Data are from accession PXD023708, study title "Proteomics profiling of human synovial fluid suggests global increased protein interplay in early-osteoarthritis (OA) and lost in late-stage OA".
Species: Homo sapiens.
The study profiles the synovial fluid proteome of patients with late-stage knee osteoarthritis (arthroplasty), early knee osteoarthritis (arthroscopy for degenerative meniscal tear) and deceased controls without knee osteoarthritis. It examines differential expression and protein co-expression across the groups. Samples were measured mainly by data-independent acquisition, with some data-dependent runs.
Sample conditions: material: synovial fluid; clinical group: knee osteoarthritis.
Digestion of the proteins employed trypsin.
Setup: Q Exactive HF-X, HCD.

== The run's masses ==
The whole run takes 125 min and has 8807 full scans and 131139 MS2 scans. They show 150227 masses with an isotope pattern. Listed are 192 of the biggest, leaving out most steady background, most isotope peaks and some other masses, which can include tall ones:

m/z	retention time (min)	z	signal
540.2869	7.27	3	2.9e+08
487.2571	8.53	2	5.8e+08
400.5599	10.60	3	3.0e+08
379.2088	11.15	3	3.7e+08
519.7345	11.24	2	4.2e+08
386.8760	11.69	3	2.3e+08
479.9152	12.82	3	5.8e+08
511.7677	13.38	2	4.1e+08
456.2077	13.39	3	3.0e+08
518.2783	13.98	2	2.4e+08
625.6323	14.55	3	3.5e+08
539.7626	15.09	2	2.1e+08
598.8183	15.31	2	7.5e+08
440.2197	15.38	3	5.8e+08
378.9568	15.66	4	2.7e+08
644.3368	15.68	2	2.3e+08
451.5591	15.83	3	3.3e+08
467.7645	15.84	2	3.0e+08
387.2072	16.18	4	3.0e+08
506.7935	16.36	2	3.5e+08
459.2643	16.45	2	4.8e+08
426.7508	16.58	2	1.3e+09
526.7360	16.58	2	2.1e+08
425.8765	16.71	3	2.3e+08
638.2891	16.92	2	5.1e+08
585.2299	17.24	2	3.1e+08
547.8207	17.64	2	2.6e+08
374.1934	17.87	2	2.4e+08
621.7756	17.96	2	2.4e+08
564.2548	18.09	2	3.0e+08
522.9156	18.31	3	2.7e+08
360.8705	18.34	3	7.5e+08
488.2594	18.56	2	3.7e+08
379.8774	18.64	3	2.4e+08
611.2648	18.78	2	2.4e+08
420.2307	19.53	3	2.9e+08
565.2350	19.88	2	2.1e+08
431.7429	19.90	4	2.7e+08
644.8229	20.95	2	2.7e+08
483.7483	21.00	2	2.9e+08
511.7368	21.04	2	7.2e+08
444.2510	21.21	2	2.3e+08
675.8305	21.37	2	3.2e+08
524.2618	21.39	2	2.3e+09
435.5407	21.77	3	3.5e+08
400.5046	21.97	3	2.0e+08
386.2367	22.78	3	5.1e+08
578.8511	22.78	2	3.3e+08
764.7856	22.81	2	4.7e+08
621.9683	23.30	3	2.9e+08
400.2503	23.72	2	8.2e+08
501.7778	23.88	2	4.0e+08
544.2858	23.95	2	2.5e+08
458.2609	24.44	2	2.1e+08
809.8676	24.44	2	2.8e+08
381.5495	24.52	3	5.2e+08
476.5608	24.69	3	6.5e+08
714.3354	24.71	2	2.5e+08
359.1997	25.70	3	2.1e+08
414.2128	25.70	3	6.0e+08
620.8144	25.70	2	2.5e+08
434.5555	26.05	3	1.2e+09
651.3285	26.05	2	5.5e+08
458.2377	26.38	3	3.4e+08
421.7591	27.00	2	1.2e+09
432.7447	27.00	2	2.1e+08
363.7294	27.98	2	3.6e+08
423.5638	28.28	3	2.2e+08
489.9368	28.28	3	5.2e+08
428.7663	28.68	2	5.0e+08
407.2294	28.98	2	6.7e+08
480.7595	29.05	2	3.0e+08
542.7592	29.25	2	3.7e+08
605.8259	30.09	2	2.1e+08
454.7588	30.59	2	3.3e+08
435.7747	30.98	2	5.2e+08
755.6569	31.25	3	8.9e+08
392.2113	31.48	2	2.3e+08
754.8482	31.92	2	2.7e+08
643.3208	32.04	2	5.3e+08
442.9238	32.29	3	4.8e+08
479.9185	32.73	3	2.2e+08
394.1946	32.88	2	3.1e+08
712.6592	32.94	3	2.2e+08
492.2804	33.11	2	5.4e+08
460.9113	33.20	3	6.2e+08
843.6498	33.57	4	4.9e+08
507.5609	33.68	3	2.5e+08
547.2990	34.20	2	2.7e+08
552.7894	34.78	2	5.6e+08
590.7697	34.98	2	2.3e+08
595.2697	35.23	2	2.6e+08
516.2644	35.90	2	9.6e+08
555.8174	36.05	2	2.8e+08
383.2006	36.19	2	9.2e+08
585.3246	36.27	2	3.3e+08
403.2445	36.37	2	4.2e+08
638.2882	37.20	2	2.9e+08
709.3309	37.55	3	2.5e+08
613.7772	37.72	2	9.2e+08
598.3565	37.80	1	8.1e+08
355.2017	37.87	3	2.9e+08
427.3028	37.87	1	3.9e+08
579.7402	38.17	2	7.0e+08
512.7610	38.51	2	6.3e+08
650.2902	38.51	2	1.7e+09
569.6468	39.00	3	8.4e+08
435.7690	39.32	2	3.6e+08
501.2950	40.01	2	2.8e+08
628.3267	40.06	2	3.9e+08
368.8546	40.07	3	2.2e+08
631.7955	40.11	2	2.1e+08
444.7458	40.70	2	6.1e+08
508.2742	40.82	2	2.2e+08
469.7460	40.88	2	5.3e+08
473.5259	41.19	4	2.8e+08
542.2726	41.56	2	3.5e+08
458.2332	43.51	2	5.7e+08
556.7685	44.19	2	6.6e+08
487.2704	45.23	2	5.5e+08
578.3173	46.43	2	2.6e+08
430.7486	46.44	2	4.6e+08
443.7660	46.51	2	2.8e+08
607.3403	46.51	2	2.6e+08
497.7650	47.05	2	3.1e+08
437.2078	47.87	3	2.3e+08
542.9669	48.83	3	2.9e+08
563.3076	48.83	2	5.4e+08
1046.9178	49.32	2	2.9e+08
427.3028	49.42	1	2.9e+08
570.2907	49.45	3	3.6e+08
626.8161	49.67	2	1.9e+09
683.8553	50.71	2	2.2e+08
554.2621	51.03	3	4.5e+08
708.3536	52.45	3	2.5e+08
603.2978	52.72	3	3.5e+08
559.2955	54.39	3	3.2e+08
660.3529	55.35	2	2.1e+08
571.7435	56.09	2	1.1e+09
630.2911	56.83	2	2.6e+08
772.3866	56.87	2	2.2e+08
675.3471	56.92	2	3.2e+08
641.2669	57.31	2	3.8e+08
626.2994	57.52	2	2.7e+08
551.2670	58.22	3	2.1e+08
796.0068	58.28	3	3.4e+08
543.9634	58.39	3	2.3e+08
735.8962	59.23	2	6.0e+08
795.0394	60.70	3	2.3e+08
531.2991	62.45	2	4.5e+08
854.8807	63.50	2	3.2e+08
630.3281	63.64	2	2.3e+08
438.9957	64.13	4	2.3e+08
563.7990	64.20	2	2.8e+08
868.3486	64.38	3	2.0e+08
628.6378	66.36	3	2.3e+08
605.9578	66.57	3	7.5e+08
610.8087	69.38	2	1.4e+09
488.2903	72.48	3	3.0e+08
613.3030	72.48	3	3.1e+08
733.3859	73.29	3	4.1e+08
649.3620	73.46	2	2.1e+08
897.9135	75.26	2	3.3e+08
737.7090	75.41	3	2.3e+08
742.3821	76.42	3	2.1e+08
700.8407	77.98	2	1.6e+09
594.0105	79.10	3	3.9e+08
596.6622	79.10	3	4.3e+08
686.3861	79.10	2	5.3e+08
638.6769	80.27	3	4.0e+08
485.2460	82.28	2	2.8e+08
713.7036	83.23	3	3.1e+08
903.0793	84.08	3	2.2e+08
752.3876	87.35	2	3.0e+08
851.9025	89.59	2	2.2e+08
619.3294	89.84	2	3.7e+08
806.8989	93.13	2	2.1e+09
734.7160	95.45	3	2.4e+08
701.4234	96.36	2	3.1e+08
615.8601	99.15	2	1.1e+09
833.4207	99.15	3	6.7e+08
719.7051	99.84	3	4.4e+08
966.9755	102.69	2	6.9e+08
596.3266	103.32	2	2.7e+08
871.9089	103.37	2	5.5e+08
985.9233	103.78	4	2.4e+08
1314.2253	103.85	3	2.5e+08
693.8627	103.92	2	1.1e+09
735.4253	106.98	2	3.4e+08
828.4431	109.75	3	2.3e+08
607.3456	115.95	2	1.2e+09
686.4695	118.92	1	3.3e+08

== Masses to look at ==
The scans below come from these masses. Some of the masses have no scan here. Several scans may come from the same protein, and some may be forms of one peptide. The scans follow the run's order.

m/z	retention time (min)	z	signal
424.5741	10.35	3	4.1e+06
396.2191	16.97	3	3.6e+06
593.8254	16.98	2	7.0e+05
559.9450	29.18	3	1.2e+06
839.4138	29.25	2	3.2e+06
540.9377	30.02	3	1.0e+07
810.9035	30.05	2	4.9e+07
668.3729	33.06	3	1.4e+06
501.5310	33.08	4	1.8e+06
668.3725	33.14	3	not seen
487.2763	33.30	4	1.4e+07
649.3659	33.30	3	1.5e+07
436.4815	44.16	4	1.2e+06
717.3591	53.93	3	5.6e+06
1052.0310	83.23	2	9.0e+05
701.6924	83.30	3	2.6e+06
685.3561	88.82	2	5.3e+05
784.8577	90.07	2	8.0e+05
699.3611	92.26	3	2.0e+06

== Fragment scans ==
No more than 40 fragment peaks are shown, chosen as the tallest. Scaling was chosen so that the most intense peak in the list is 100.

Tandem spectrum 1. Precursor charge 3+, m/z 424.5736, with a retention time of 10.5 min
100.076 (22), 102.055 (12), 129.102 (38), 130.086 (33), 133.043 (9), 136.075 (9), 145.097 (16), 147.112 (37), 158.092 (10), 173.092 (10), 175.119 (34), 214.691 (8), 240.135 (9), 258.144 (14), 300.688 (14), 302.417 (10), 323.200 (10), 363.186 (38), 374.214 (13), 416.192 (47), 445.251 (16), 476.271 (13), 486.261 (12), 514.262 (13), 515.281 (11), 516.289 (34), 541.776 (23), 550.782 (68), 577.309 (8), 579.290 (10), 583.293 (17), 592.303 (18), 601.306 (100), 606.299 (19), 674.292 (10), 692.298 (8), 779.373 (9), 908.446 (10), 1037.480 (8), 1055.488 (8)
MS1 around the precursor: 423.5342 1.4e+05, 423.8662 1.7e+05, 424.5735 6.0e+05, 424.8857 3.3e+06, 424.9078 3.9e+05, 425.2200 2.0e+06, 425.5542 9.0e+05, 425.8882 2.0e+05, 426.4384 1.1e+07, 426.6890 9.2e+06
Annotated peaks: y1 +R = 175.12; y3 +QA = 374.21; y4 +A = 445.25; y5 +A = 516.29; b4 = 515.28; b4^2+ = 258.14; y1-NH3 = 158.09; imm(E) = 102.06
Suggested sequence: LSK[Carbamidomethyl]ELQAAQAR (45%); alternatively [Carbamidomethyl]-LSKELQAAQAR (20%); alternatively LSKE[Carbamidomethyl]LQAAQAR (5%)
Same sequence; the site is what is uncertain.

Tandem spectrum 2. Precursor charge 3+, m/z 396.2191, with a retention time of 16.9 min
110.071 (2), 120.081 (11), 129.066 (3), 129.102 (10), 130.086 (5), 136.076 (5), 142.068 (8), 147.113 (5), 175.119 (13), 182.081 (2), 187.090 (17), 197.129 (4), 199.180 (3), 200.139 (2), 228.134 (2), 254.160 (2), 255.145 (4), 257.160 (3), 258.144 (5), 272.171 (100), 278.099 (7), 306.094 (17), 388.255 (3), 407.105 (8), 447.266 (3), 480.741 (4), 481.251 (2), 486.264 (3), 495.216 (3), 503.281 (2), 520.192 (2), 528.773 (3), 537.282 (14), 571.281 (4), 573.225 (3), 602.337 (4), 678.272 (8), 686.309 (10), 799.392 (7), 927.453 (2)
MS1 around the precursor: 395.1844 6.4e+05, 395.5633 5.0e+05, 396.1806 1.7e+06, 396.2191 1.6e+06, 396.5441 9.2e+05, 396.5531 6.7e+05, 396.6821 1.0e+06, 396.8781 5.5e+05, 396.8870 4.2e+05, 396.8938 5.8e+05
Annotated peaks: y1 +K = 147.11; y3 +LQ = 388.26; y4 +D = 503.28; y8^2+ = 480.74; y9^2+ +L = 537.28; b7 = 799.39; y1-H2O = 129.10; y1-NH3 = 130.09; y2-H2O = 257.16; y2-NH3 = 258.14; y9-NH3^2+ = 528.77; a2 = 199.18
Suggested sequence: LLRDADDLQK (99%)

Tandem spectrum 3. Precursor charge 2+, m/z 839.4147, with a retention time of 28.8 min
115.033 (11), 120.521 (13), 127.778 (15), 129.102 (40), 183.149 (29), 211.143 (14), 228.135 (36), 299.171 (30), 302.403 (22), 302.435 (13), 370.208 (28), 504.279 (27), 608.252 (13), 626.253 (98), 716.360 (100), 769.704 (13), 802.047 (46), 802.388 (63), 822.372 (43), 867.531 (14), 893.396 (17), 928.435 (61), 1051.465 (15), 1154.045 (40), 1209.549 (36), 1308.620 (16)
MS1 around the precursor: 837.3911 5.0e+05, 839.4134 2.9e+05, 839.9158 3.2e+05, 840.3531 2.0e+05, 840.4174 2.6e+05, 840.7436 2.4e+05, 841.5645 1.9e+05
Annotated peaks: y5 = 626.25; y7 +PV = 822.37; y12 = 1209.55; y13 +V = 1308.62; b2 +VQ = 228.14; b3 +A = 299.17; b4 +A = 370.21
Suggested sequence: VQAAVGTSAAPVPSDNH[Carbamidomethyl] (55%); alternatively VQAAVGTSAAPVPSD[Carbamidomethyl]NH (15%)
Same sequence; the site is what is uncertain.

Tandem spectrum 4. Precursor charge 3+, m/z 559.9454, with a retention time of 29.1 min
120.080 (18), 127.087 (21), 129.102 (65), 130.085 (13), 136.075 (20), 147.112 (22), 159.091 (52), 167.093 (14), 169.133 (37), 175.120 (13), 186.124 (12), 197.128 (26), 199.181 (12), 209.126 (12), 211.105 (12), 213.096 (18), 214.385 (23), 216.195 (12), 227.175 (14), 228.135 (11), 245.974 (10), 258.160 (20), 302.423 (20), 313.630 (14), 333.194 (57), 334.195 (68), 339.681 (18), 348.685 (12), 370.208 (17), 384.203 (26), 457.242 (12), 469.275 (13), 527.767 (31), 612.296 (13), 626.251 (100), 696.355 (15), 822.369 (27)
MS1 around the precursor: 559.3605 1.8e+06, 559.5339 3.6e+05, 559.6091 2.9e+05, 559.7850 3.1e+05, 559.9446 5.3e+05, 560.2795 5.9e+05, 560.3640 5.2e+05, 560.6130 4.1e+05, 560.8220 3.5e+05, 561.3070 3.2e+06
Annotated peaks: y1 +H[Carbamidomethyl] = 213.10; y5 = 626.25; y5^2+ = 313.63; y7 +PV = 822.37; b2 +VQ = 228.14; b4 +AA = 370.21; b5 +V = 469.28; b2-NH3 = 211.11; b8-H2O = 696.36
Suggested sequence: VQAAVGTSAAPVPSDNH[Carbamidomethyl] (40%)

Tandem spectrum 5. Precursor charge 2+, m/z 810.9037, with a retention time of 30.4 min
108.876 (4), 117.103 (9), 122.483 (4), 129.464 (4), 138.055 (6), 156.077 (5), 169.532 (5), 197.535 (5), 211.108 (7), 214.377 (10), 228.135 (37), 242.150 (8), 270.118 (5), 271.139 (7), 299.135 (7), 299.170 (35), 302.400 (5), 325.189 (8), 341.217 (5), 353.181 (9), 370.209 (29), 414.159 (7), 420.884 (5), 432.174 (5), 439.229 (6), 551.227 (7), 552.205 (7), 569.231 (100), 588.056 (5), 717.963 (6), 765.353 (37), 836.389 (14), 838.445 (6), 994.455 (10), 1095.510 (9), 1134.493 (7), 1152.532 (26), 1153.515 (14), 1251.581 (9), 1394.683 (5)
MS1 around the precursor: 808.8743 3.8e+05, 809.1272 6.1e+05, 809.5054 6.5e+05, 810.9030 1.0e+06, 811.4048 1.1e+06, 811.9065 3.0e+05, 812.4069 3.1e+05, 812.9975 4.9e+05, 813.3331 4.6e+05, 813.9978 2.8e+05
Annotated peaks: y1 +H = 156.08; y2 +N = 270.12; y5 +PSD = 569.23; y7 +PV = 765.35; y8 +A = 836.39; y10 +SA = 994.46; y11 +T = 1095.51; y12 +G = 1152.53; y13 +V = 1251.58; b2 +VQ = 228.14; b3 +A = 299.17; b4 +A = 370.21; y5-H2O = 551.23; y5-NH3 = 552.21; b2-NH3 = 211.11; b4-NH3 = 353.18; b10-H2O = 838.45; int(AAV) = 242.15; int(QAA) = 271.14; int(PSDN) = 414.16
Suggested sequence: VQAAVGTSAAPVPSDNH (99%)

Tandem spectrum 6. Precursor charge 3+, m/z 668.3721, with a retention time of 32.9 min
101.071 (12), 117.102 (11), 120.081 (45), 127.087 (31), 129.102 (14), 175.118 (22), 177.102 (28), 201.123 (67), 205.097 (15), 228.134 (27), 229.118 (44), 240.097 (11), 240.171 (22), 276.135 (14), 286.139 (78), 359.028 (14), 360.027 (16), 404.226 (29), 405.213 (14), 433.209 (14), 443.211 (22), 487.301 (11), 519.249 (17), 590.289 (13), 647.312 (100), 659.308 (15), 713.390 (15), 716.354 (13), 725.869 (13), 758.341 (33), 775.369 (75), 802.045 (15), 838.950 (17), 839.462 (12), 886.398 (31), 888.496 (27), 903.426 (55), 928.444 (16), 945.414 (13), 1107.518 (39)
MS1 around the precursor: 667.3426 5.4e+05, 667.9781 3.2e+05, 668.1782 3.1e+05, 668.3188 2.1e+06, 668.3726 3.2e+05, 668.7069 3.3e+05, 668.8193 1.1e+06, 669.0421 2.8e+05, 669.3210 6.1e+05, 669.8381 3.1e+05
Annotated peaks: y1 +R = 175.12; y4 +PSK = 487.30; y6 +PE = 713.39; y13^2+ = 725.87; y15^2+ +LL = 838.95; y16^2+ +V = 888.50; b2 +VQ = 228.13; imm(Q) = 101.07
Suggested sequence: VQVLLGAH[Carbamidomethyl]SLSQPEPSKR (35%)

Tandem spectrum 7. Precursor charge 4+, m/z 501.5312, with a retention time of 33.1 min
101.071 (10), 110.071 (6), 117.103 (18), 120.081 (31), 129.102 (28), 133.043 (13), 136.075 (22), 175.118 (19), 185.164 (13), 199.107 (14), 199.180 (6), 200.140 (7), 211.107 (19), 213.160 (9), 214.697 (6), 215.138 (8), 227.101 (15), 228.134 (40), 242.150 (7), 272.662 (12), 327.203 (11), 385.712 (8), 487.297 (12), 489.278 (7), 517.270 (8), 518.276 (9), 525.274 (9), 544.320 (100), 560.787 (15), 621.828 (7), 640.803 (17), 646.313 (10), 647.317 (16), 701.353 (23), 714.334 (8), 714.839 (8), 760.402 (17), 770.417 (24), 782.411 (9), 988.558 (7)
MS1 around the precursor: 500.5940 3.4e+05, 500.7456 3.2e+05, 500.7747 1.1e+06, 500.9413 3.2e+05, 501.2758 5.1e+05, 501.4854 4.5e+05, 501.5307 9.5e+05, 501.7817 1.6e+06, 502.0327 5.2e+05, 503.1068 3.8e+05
Annotated peaks: y1 +R = 175.12; y4 +PSK[Carbamidomethyl] = 544.32; y4^2+ = 272.66; y6 +PE = 770.42; y6^2+ = 385.71; y14^2+ = 782.41; b2 +VQ = 228.13; b3 +V = 327.20; b2-NH3 = 211.11; a2 = 200.14; int(VL-CO) = 185.16; int(PE-CO) = 199.11; int(VL) = 213.16; int(PE) = 227.10; int(LGA) = 242.15; imm(Q) = 101.07; imm(H) = 110.07
Suggested sequence: VQVLLGAHSLSQPEPSK[Carbamidomethyl]R (40%)

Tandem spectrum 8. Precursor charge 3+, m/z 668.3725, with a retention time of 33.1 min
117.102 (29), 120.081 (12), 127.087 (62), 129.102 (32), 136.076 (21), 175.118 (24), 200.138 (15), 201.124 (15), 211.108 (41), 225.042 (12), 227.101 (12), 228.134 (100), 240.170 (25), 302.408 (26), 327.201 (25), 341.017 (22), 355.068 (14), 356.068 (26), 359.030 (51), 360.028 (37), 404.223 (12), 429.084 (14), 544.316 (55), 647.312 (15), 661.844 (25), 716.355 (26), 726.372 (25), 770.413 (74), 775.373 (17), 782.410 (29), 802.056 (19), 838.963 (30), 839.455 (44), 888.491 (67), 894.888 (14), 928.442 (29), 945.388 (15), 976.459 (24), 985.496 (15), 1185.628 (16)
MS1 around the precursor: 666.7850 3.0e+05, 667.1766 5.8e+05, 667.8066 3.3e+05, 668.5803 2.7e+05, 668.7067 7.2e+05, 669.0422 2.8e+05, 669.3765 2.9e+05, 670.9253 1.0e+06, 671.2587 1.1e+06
Annotated peaks: y1 +R = 175.12; y4 +PSK[Carbamidomethyl] = 544.32; y6 +PE = 770.41; y8 +SQ = 985.50; y10 +SL = 1185.63; y11^2+ +H = 661.84; y14^2+ +LGA = 782.41; y15^2+ +L = 838.96; y16^2+ +V = 888.49; b2 +VQ = 228.13; b3 +V = 327.20; b2-NH3 = 211.11; a2 = 200.14; int(SL) = 201.12; int(PE) = 227.10
Suggested sequence: VQVLLGAHSLSQPEPSK[Carbamidomethyl]R (70%)

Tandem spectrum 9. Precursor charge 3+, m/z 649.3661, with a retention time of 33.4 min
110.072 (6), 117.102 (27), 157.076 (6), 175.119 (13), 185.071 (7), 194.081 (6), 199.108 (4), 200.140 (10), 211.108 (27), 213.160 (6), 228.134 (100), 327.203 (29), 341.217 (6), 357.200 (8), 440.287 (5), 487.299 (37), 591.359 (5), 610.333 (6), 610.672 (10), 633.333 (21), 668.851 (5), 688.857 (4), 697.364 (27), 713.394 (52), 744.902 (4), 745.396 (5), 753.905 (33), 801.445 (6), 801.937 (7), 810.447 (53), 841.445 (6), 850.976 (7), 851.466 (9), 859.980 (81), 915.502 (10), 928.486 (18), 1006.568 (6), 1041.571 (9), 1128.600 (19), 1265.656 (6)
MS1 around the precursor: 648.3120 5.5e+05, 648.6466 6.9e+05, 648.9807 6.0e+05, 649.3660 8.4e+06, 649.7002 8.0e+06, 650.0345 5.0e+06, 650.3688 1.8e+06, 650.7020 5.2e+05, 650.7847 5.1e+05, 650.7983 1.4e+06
Annotated peaks: y1 +R = 175.12; y4 +PSK = 487.30; y6 +PE = 713.39; y6^2+ = 357.20; y7 +Q = 841.45; y8 +S = 928.49; y9 +L = 1041.57; y10 +S = 1128.60; y11 +H = 1265.66; y11^2+ = 633.33; y12^2+ +A = 668.85; y13^2+ +G = 697.36; y14^2+ +L = 753.91; y15^2+ +L = 810.45; y16^2+ +V = 859.98; b2 +VQ = 228.13; b3 +V = 327.20; b4 +L = 440.29; y14-H2O^2+ = 744.90; y14-NH3^2+ = 745.40; y15-H2O^2+ = 801.45; y15-NH3^2+ = 801.94; y16-H2O^2+ = 850.98; y16-NH3^2+ = 851.47; y17-NH3^2+ = 915.50; b2-NH3 = 211.11; a2 = 200.14; int(VL) = 213.16; int(QVL) = 341.22; imm(H) = 110.07
Suggested sequence: VQVLLGAHSLSQPEPSKR (99%)

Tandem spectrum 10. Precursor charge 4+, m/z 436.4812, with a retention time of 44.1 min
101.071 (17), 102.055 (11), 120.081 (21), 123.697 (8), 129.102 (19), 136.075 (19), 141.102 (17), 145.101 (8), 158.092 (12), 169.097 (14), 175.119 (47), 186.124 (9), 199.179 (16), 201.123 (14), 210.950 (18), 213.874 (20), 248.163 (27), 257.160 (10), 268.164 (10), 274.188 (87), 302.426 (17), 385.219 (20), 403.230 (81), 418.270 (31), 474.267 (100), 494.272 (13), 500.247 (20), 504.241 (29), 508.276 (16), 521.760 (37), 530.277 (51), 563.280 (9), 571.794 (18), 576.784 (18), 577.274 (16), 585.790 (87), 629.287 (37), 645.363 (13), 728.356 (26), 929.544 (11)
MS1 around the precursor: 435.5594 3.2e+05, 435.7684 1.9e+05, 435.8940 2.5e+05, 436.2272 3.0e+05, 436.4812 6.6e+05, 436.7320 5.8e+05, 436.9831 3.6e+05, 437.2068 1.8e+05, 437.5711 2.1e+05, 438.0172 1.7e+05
Annotated peaks: y1 +R = 175.12; y2 +V = 274.19; y3 +E = 403.23; y4 +A = 474.27; y8^2+ = 508.28; b3 +DRL = 385.22; b4 +D = 500.25; b5 +E = 629.29; b6 +V = 728.36; b8^2+ +K[Carbamidomethyl]E = 521.76; b9^2+ +Q = 585.79; y1-NH3 = 158.09; y2-NH3 = 257.16; b9-H2O^2+ = 576.78; b9-NH3^2+ = 577.27; imm(Q) = 101.07; imm(E) = 102.06
Suggested sequence: DRLDEVK[Carbamidomethyl]EQVAEVR (65%); alternatively DRLDEVKE[Carbamidomethyl]QVAEVR (5%)
Same sequence; the site is what is uncertain.

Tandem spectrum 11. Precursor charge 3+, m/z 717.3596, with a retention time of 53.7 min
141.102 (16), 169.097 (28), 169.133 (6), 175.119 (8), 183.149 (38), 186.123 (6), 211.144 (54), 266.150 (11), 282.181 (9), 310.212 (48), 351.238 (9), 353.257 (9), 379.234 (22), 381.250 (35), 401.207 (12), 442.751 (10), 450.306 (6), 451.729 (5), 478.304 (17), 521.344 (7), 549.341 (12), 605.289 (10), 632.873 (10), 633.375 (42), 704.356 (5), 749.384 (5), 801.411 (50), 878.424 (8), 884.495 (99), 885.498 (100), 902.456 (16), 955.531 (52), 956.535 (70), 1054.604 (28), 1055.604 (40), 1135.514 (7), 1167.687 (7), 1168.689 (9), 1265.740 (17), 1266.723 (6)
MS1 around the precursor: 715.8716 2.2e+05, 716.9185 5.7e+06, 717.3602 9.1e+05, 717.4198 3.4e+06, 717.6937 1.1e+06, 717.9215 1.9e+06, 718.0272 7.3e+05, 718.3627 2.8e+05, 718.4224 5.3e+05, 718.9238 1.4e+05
Annotated peaks: y1 +R = 175.12; y5 = 605.29; y6 +V = 704.36; y7 +P = 801.41; y7^2+ = 401.21; y8 +T = 902.46; y8^2+ = 451.73; b6 = 749.38; b7 +E = 878.42; b9 +EQ = 1135.51
Suggested sequence: AYK[Carbamidomethyl]SELEEQLTPVAEETR (30%)

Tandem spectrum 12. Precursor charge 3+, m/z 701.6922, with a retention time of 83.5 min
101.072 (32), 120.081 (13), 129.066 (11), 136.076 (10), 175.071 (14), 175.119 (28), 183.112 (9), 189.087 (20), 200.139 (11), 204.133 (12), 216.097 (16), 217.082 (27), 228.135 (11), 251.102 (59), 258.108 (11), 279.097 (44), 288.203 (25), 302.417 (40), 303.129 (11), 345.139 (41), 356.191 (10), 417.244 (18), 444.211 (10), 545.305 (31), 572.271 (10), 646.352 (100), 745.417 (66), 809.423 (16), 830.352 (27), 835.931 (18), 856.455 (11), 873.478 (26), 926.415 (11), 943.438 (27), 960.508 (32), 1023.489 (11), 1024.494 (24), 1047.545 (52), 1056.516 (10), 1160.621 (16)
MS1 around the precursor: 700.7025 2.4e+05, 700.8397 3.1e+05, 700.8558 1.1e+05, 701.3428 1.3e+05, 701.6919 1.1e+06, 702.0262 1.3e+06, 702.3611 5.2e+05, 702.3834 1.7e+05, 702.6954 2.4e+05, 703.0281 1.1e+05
Annotated peaks: y1 +R = 175.12; y2 +L = 288.20; y3 +E = 417.24; y4 +Q = 545.31; y5 +T = 646.35; y6 +V = 745.42; y7 +Q = 873.48; y8 +S = 960.51; y9 +S = 1047.55; y10 +L = 1160.62; b2 +SE = 217.08; b3 +Q = 345.14; b4 +V = 444.21; b5 +Q = 572.27; b7 +EE = 830.35; b8 +L = 943.44; b9 +L = 1056.52; y7-NH3 = 856.46; b8-NH3 = 926.42; a2 = 189.09; int(SS) = 175.07; int(QV-CO) = 200.14; int(SQ) = 216.10; int(QV) = 228.14; int(EQ) = 258.11; int(SSQ) = 303.13; int(QVQ) = 356.19; imm(Q) = 101.07
Suggested sequence: SEQVQEELLSSQVTQELR (99%)

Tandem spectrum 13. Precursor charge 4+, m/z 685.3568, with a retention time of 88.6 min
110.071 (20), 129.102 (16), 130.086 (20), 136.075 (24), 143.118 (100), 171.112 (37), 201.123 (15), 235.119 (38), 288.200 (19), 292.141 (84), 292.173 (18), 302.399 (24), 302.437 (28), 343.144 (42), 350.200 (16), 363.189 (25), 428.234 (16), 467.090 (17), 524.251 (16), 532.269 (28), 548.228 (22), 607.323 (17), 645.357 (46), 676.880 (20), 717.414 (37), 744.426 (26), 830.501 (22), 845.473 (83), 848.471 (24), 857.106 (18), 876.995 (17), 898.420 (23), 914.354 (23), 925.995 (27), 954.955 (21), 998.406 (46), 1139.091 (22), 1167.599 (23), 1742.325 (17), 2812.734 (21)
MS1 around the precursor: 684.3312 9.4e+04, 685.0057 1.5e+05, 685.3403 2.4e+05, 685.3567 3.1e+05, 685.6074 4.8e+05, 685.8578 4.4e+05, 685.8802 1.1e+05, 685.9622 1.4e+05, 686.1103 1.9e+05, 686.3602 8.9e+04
Annotated peaks: y3 +SEK = 363.19; y6 +LQL = 717.41; y7 +L = 830.50; y20^2+ = 1139.09; b2 +AV = 171.11; b16^2+ = 898.42; b17^2+ +L = 954.96; y1-H2O = 129.10; y1-NH3 = 130.09; a2 = 143.12; imm(H) = 110.07
Suggested sequence: AVPH[Carbamidomethyl]PDSQPDTIDHDLLLLQLSEK (15%); alternatively AVPHPDSQPDTIDH[Carbamidomethyl]DLLLLQLSEK (15%)
Same sequence; the site is what is uncertain.

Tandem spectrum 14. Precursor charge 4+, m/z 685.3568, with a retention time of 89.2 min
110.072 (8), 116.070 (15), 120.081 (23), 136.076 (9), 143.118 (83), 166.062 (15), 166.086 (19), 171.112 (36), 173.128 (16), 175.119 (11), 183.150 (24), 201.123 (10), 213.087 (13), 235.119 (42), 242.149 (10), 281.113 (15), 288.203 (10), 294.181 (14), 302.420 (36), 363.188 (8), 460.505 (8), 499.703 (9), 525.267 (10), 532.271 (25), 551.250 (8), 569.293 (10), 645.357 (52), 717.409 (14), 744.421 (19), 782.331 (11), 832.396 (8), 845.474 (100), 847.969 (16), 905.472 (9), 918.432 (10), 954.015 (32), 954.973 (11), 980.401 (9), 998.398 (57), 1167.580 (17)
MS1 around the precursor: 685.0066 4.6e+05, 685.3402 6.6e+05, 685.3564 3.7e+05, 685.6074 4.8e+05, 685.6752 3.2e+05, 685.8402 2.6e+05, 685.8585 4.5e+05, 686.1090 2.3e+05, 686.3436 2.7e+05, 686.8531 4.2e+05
Annotated peaks: y3 +SEK = 363.19; y6 +LQL = 717.41; y14^2+ = 847.97; y15^2+ +D = 905.47; y16^2+ +P = 954.02; y20^2+ = 1167.58; b2 +AV = 171.11; b8 = 832.40; b17^2+ = 954.97; a2 = 143.12; imm(H) = 110.07
Suggested sequence: AVPHPDSQPDTIDH[Carbamidomethyl]DLLLLQLSEK (30%)

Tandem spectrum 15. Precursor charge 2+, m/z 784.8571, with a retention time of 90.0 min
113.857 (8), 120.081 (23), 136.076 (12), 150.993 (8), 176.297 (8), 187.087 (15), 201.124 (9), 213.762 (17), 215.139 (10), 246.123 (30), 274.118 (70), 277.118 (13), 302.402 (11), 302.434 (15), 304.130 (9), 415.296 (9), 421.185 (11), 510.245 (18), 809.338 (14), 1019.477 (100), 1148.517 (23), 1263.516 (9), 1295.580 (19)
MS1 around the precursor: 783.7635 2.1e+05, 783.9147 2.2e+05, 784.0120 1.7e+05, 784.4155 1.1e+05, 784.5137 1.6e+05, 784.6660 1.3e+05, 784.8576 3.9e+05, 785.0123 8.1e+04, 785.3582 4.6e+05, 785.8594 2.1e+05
Annotated peaks: y6 = 809.34; y8 +PL = 1019.48; y8^2+ = 510.25; y9 +E = 1148.52; y10 +F = 1295.58; b2 +SW = 274.12; b3 +F = 421.19; a2 = 246.12; int(FE) = 277.12; imm(F) = 120.08
Suggested sequence: SWFEPLVEDM[Dioxidation]QR (35%)

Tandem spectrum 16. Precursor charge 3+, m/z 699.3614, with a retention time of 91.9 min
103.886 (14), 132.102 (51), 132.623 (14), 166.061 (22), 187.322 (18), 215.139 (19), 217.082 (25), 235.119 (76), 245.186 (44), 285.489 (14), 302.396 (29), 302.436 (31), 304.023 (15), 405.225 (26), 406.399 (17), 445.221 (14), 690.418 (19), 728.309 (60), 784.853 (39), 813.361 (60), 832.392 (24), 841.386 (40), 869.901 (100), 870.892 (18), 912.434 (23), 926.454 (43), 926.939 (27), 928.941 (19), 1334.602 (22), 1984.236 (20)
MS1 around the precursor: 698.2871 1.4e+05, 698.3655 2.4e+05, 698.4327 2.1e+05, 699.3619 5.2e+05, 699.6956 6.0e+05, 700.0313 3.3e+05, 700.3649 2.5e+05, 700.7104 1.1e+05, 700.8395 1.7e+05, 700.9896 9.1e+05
Annotated peaks: y1 +L = 132.10; y2 +L = 245.19; b4 = 405.23; b8 = 832.39; b15^2+ = 813.36; b16^2+ +L = 869.90; b17^2+ +L = 926.45
Suggested sequence: AVPHPDSQPDTIDHDLLLL (90%)

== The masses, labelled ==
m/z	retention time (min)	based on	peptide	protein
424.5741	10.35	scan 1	LSK[Carbamidomethyl]ELQAAQAR (only a guess)	APOE, if the peptide is right
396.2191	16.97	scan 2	LLRDADDLQK	APOE
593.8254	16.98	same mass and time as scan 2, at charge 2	LLRDADDLQK	APOE
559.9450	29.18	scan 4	VQAAVGTSAAPVPSDNH[Carbamidomethyl] (only a guess)	APOE, if the peptide is right
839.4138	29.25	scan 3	VQAAVGTSAAPVPSDNH[Carbamidomethyl] (uncertain)	APOE, if the peptide is right
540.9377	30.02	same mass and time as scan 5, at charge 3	VQAAVGTSAAPVPSDNH	APOE
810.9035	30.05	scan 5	VQAAVGTSAAPVPSDNH	APOE
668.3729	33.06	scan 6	VQVLLGAH[Carbamidomethyl]SLSQPEPSKR (only a guess)	CFD, if the peptide is right
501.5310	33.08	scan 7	VQVLLGAHSLSQPEPSK[Carbamidomethyl]R (only a guess)	CFD, if the peptide is right
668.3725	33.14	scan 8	VQVLLGAHSLSQPEPSK[Carbamidomethyl]R (uncertain)	CFD, if the peptide is right
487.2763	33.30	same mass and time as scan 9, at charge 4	VQVLLGAHSLSQPEPSKR	CFD
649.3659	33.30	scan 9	VQVLLGAHSLSQPEPSKR	CFD
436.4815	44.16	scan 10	DRLDEVK[Carbamidomethyl]EQVAEVR (uncertain)	APOE, if the peptide is right
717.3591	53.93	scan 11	AYK[Carbamidomethyl]SELEEQLTPVAEETR (only a guess)	APOE, if the peptide is right
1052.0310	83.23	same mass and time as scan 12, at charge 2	SEQVQEELLSSQVTQELR	APOE
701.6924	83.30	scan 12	SEQVQEELLSSQVTQELR	APOE
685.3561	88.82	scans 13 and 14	AVPHPDSQPDTIDH[Carbamidomethyl]DLLLLQLSEK (only a guess)	CFD, if the peptide is right
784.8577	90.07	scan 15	SWFEPLVEDM[Dioxidation]QR (only a guess)	APOE, if the peptide is right
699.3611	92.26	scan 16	AVPHPDSQPDTIDHDLLLL	CFD

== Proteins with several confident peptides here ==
- Scans 2, 5 and 12: 3 peptides of Apolipoprotein E (APOE, P02649). These scans cover residues 62-79, 166-175 and 301-317 of its 317 residues. Scans 1, 3, 4, 10, 11 and 15 may belong here too.
- Scans 9 and 16: 2 peptides of Complement factor D (CFD, P00746). These scans cover residues 76-93 and 100-118 of its 253 residues. Scans 6, 7, 8, 13 and 14 may belong here too.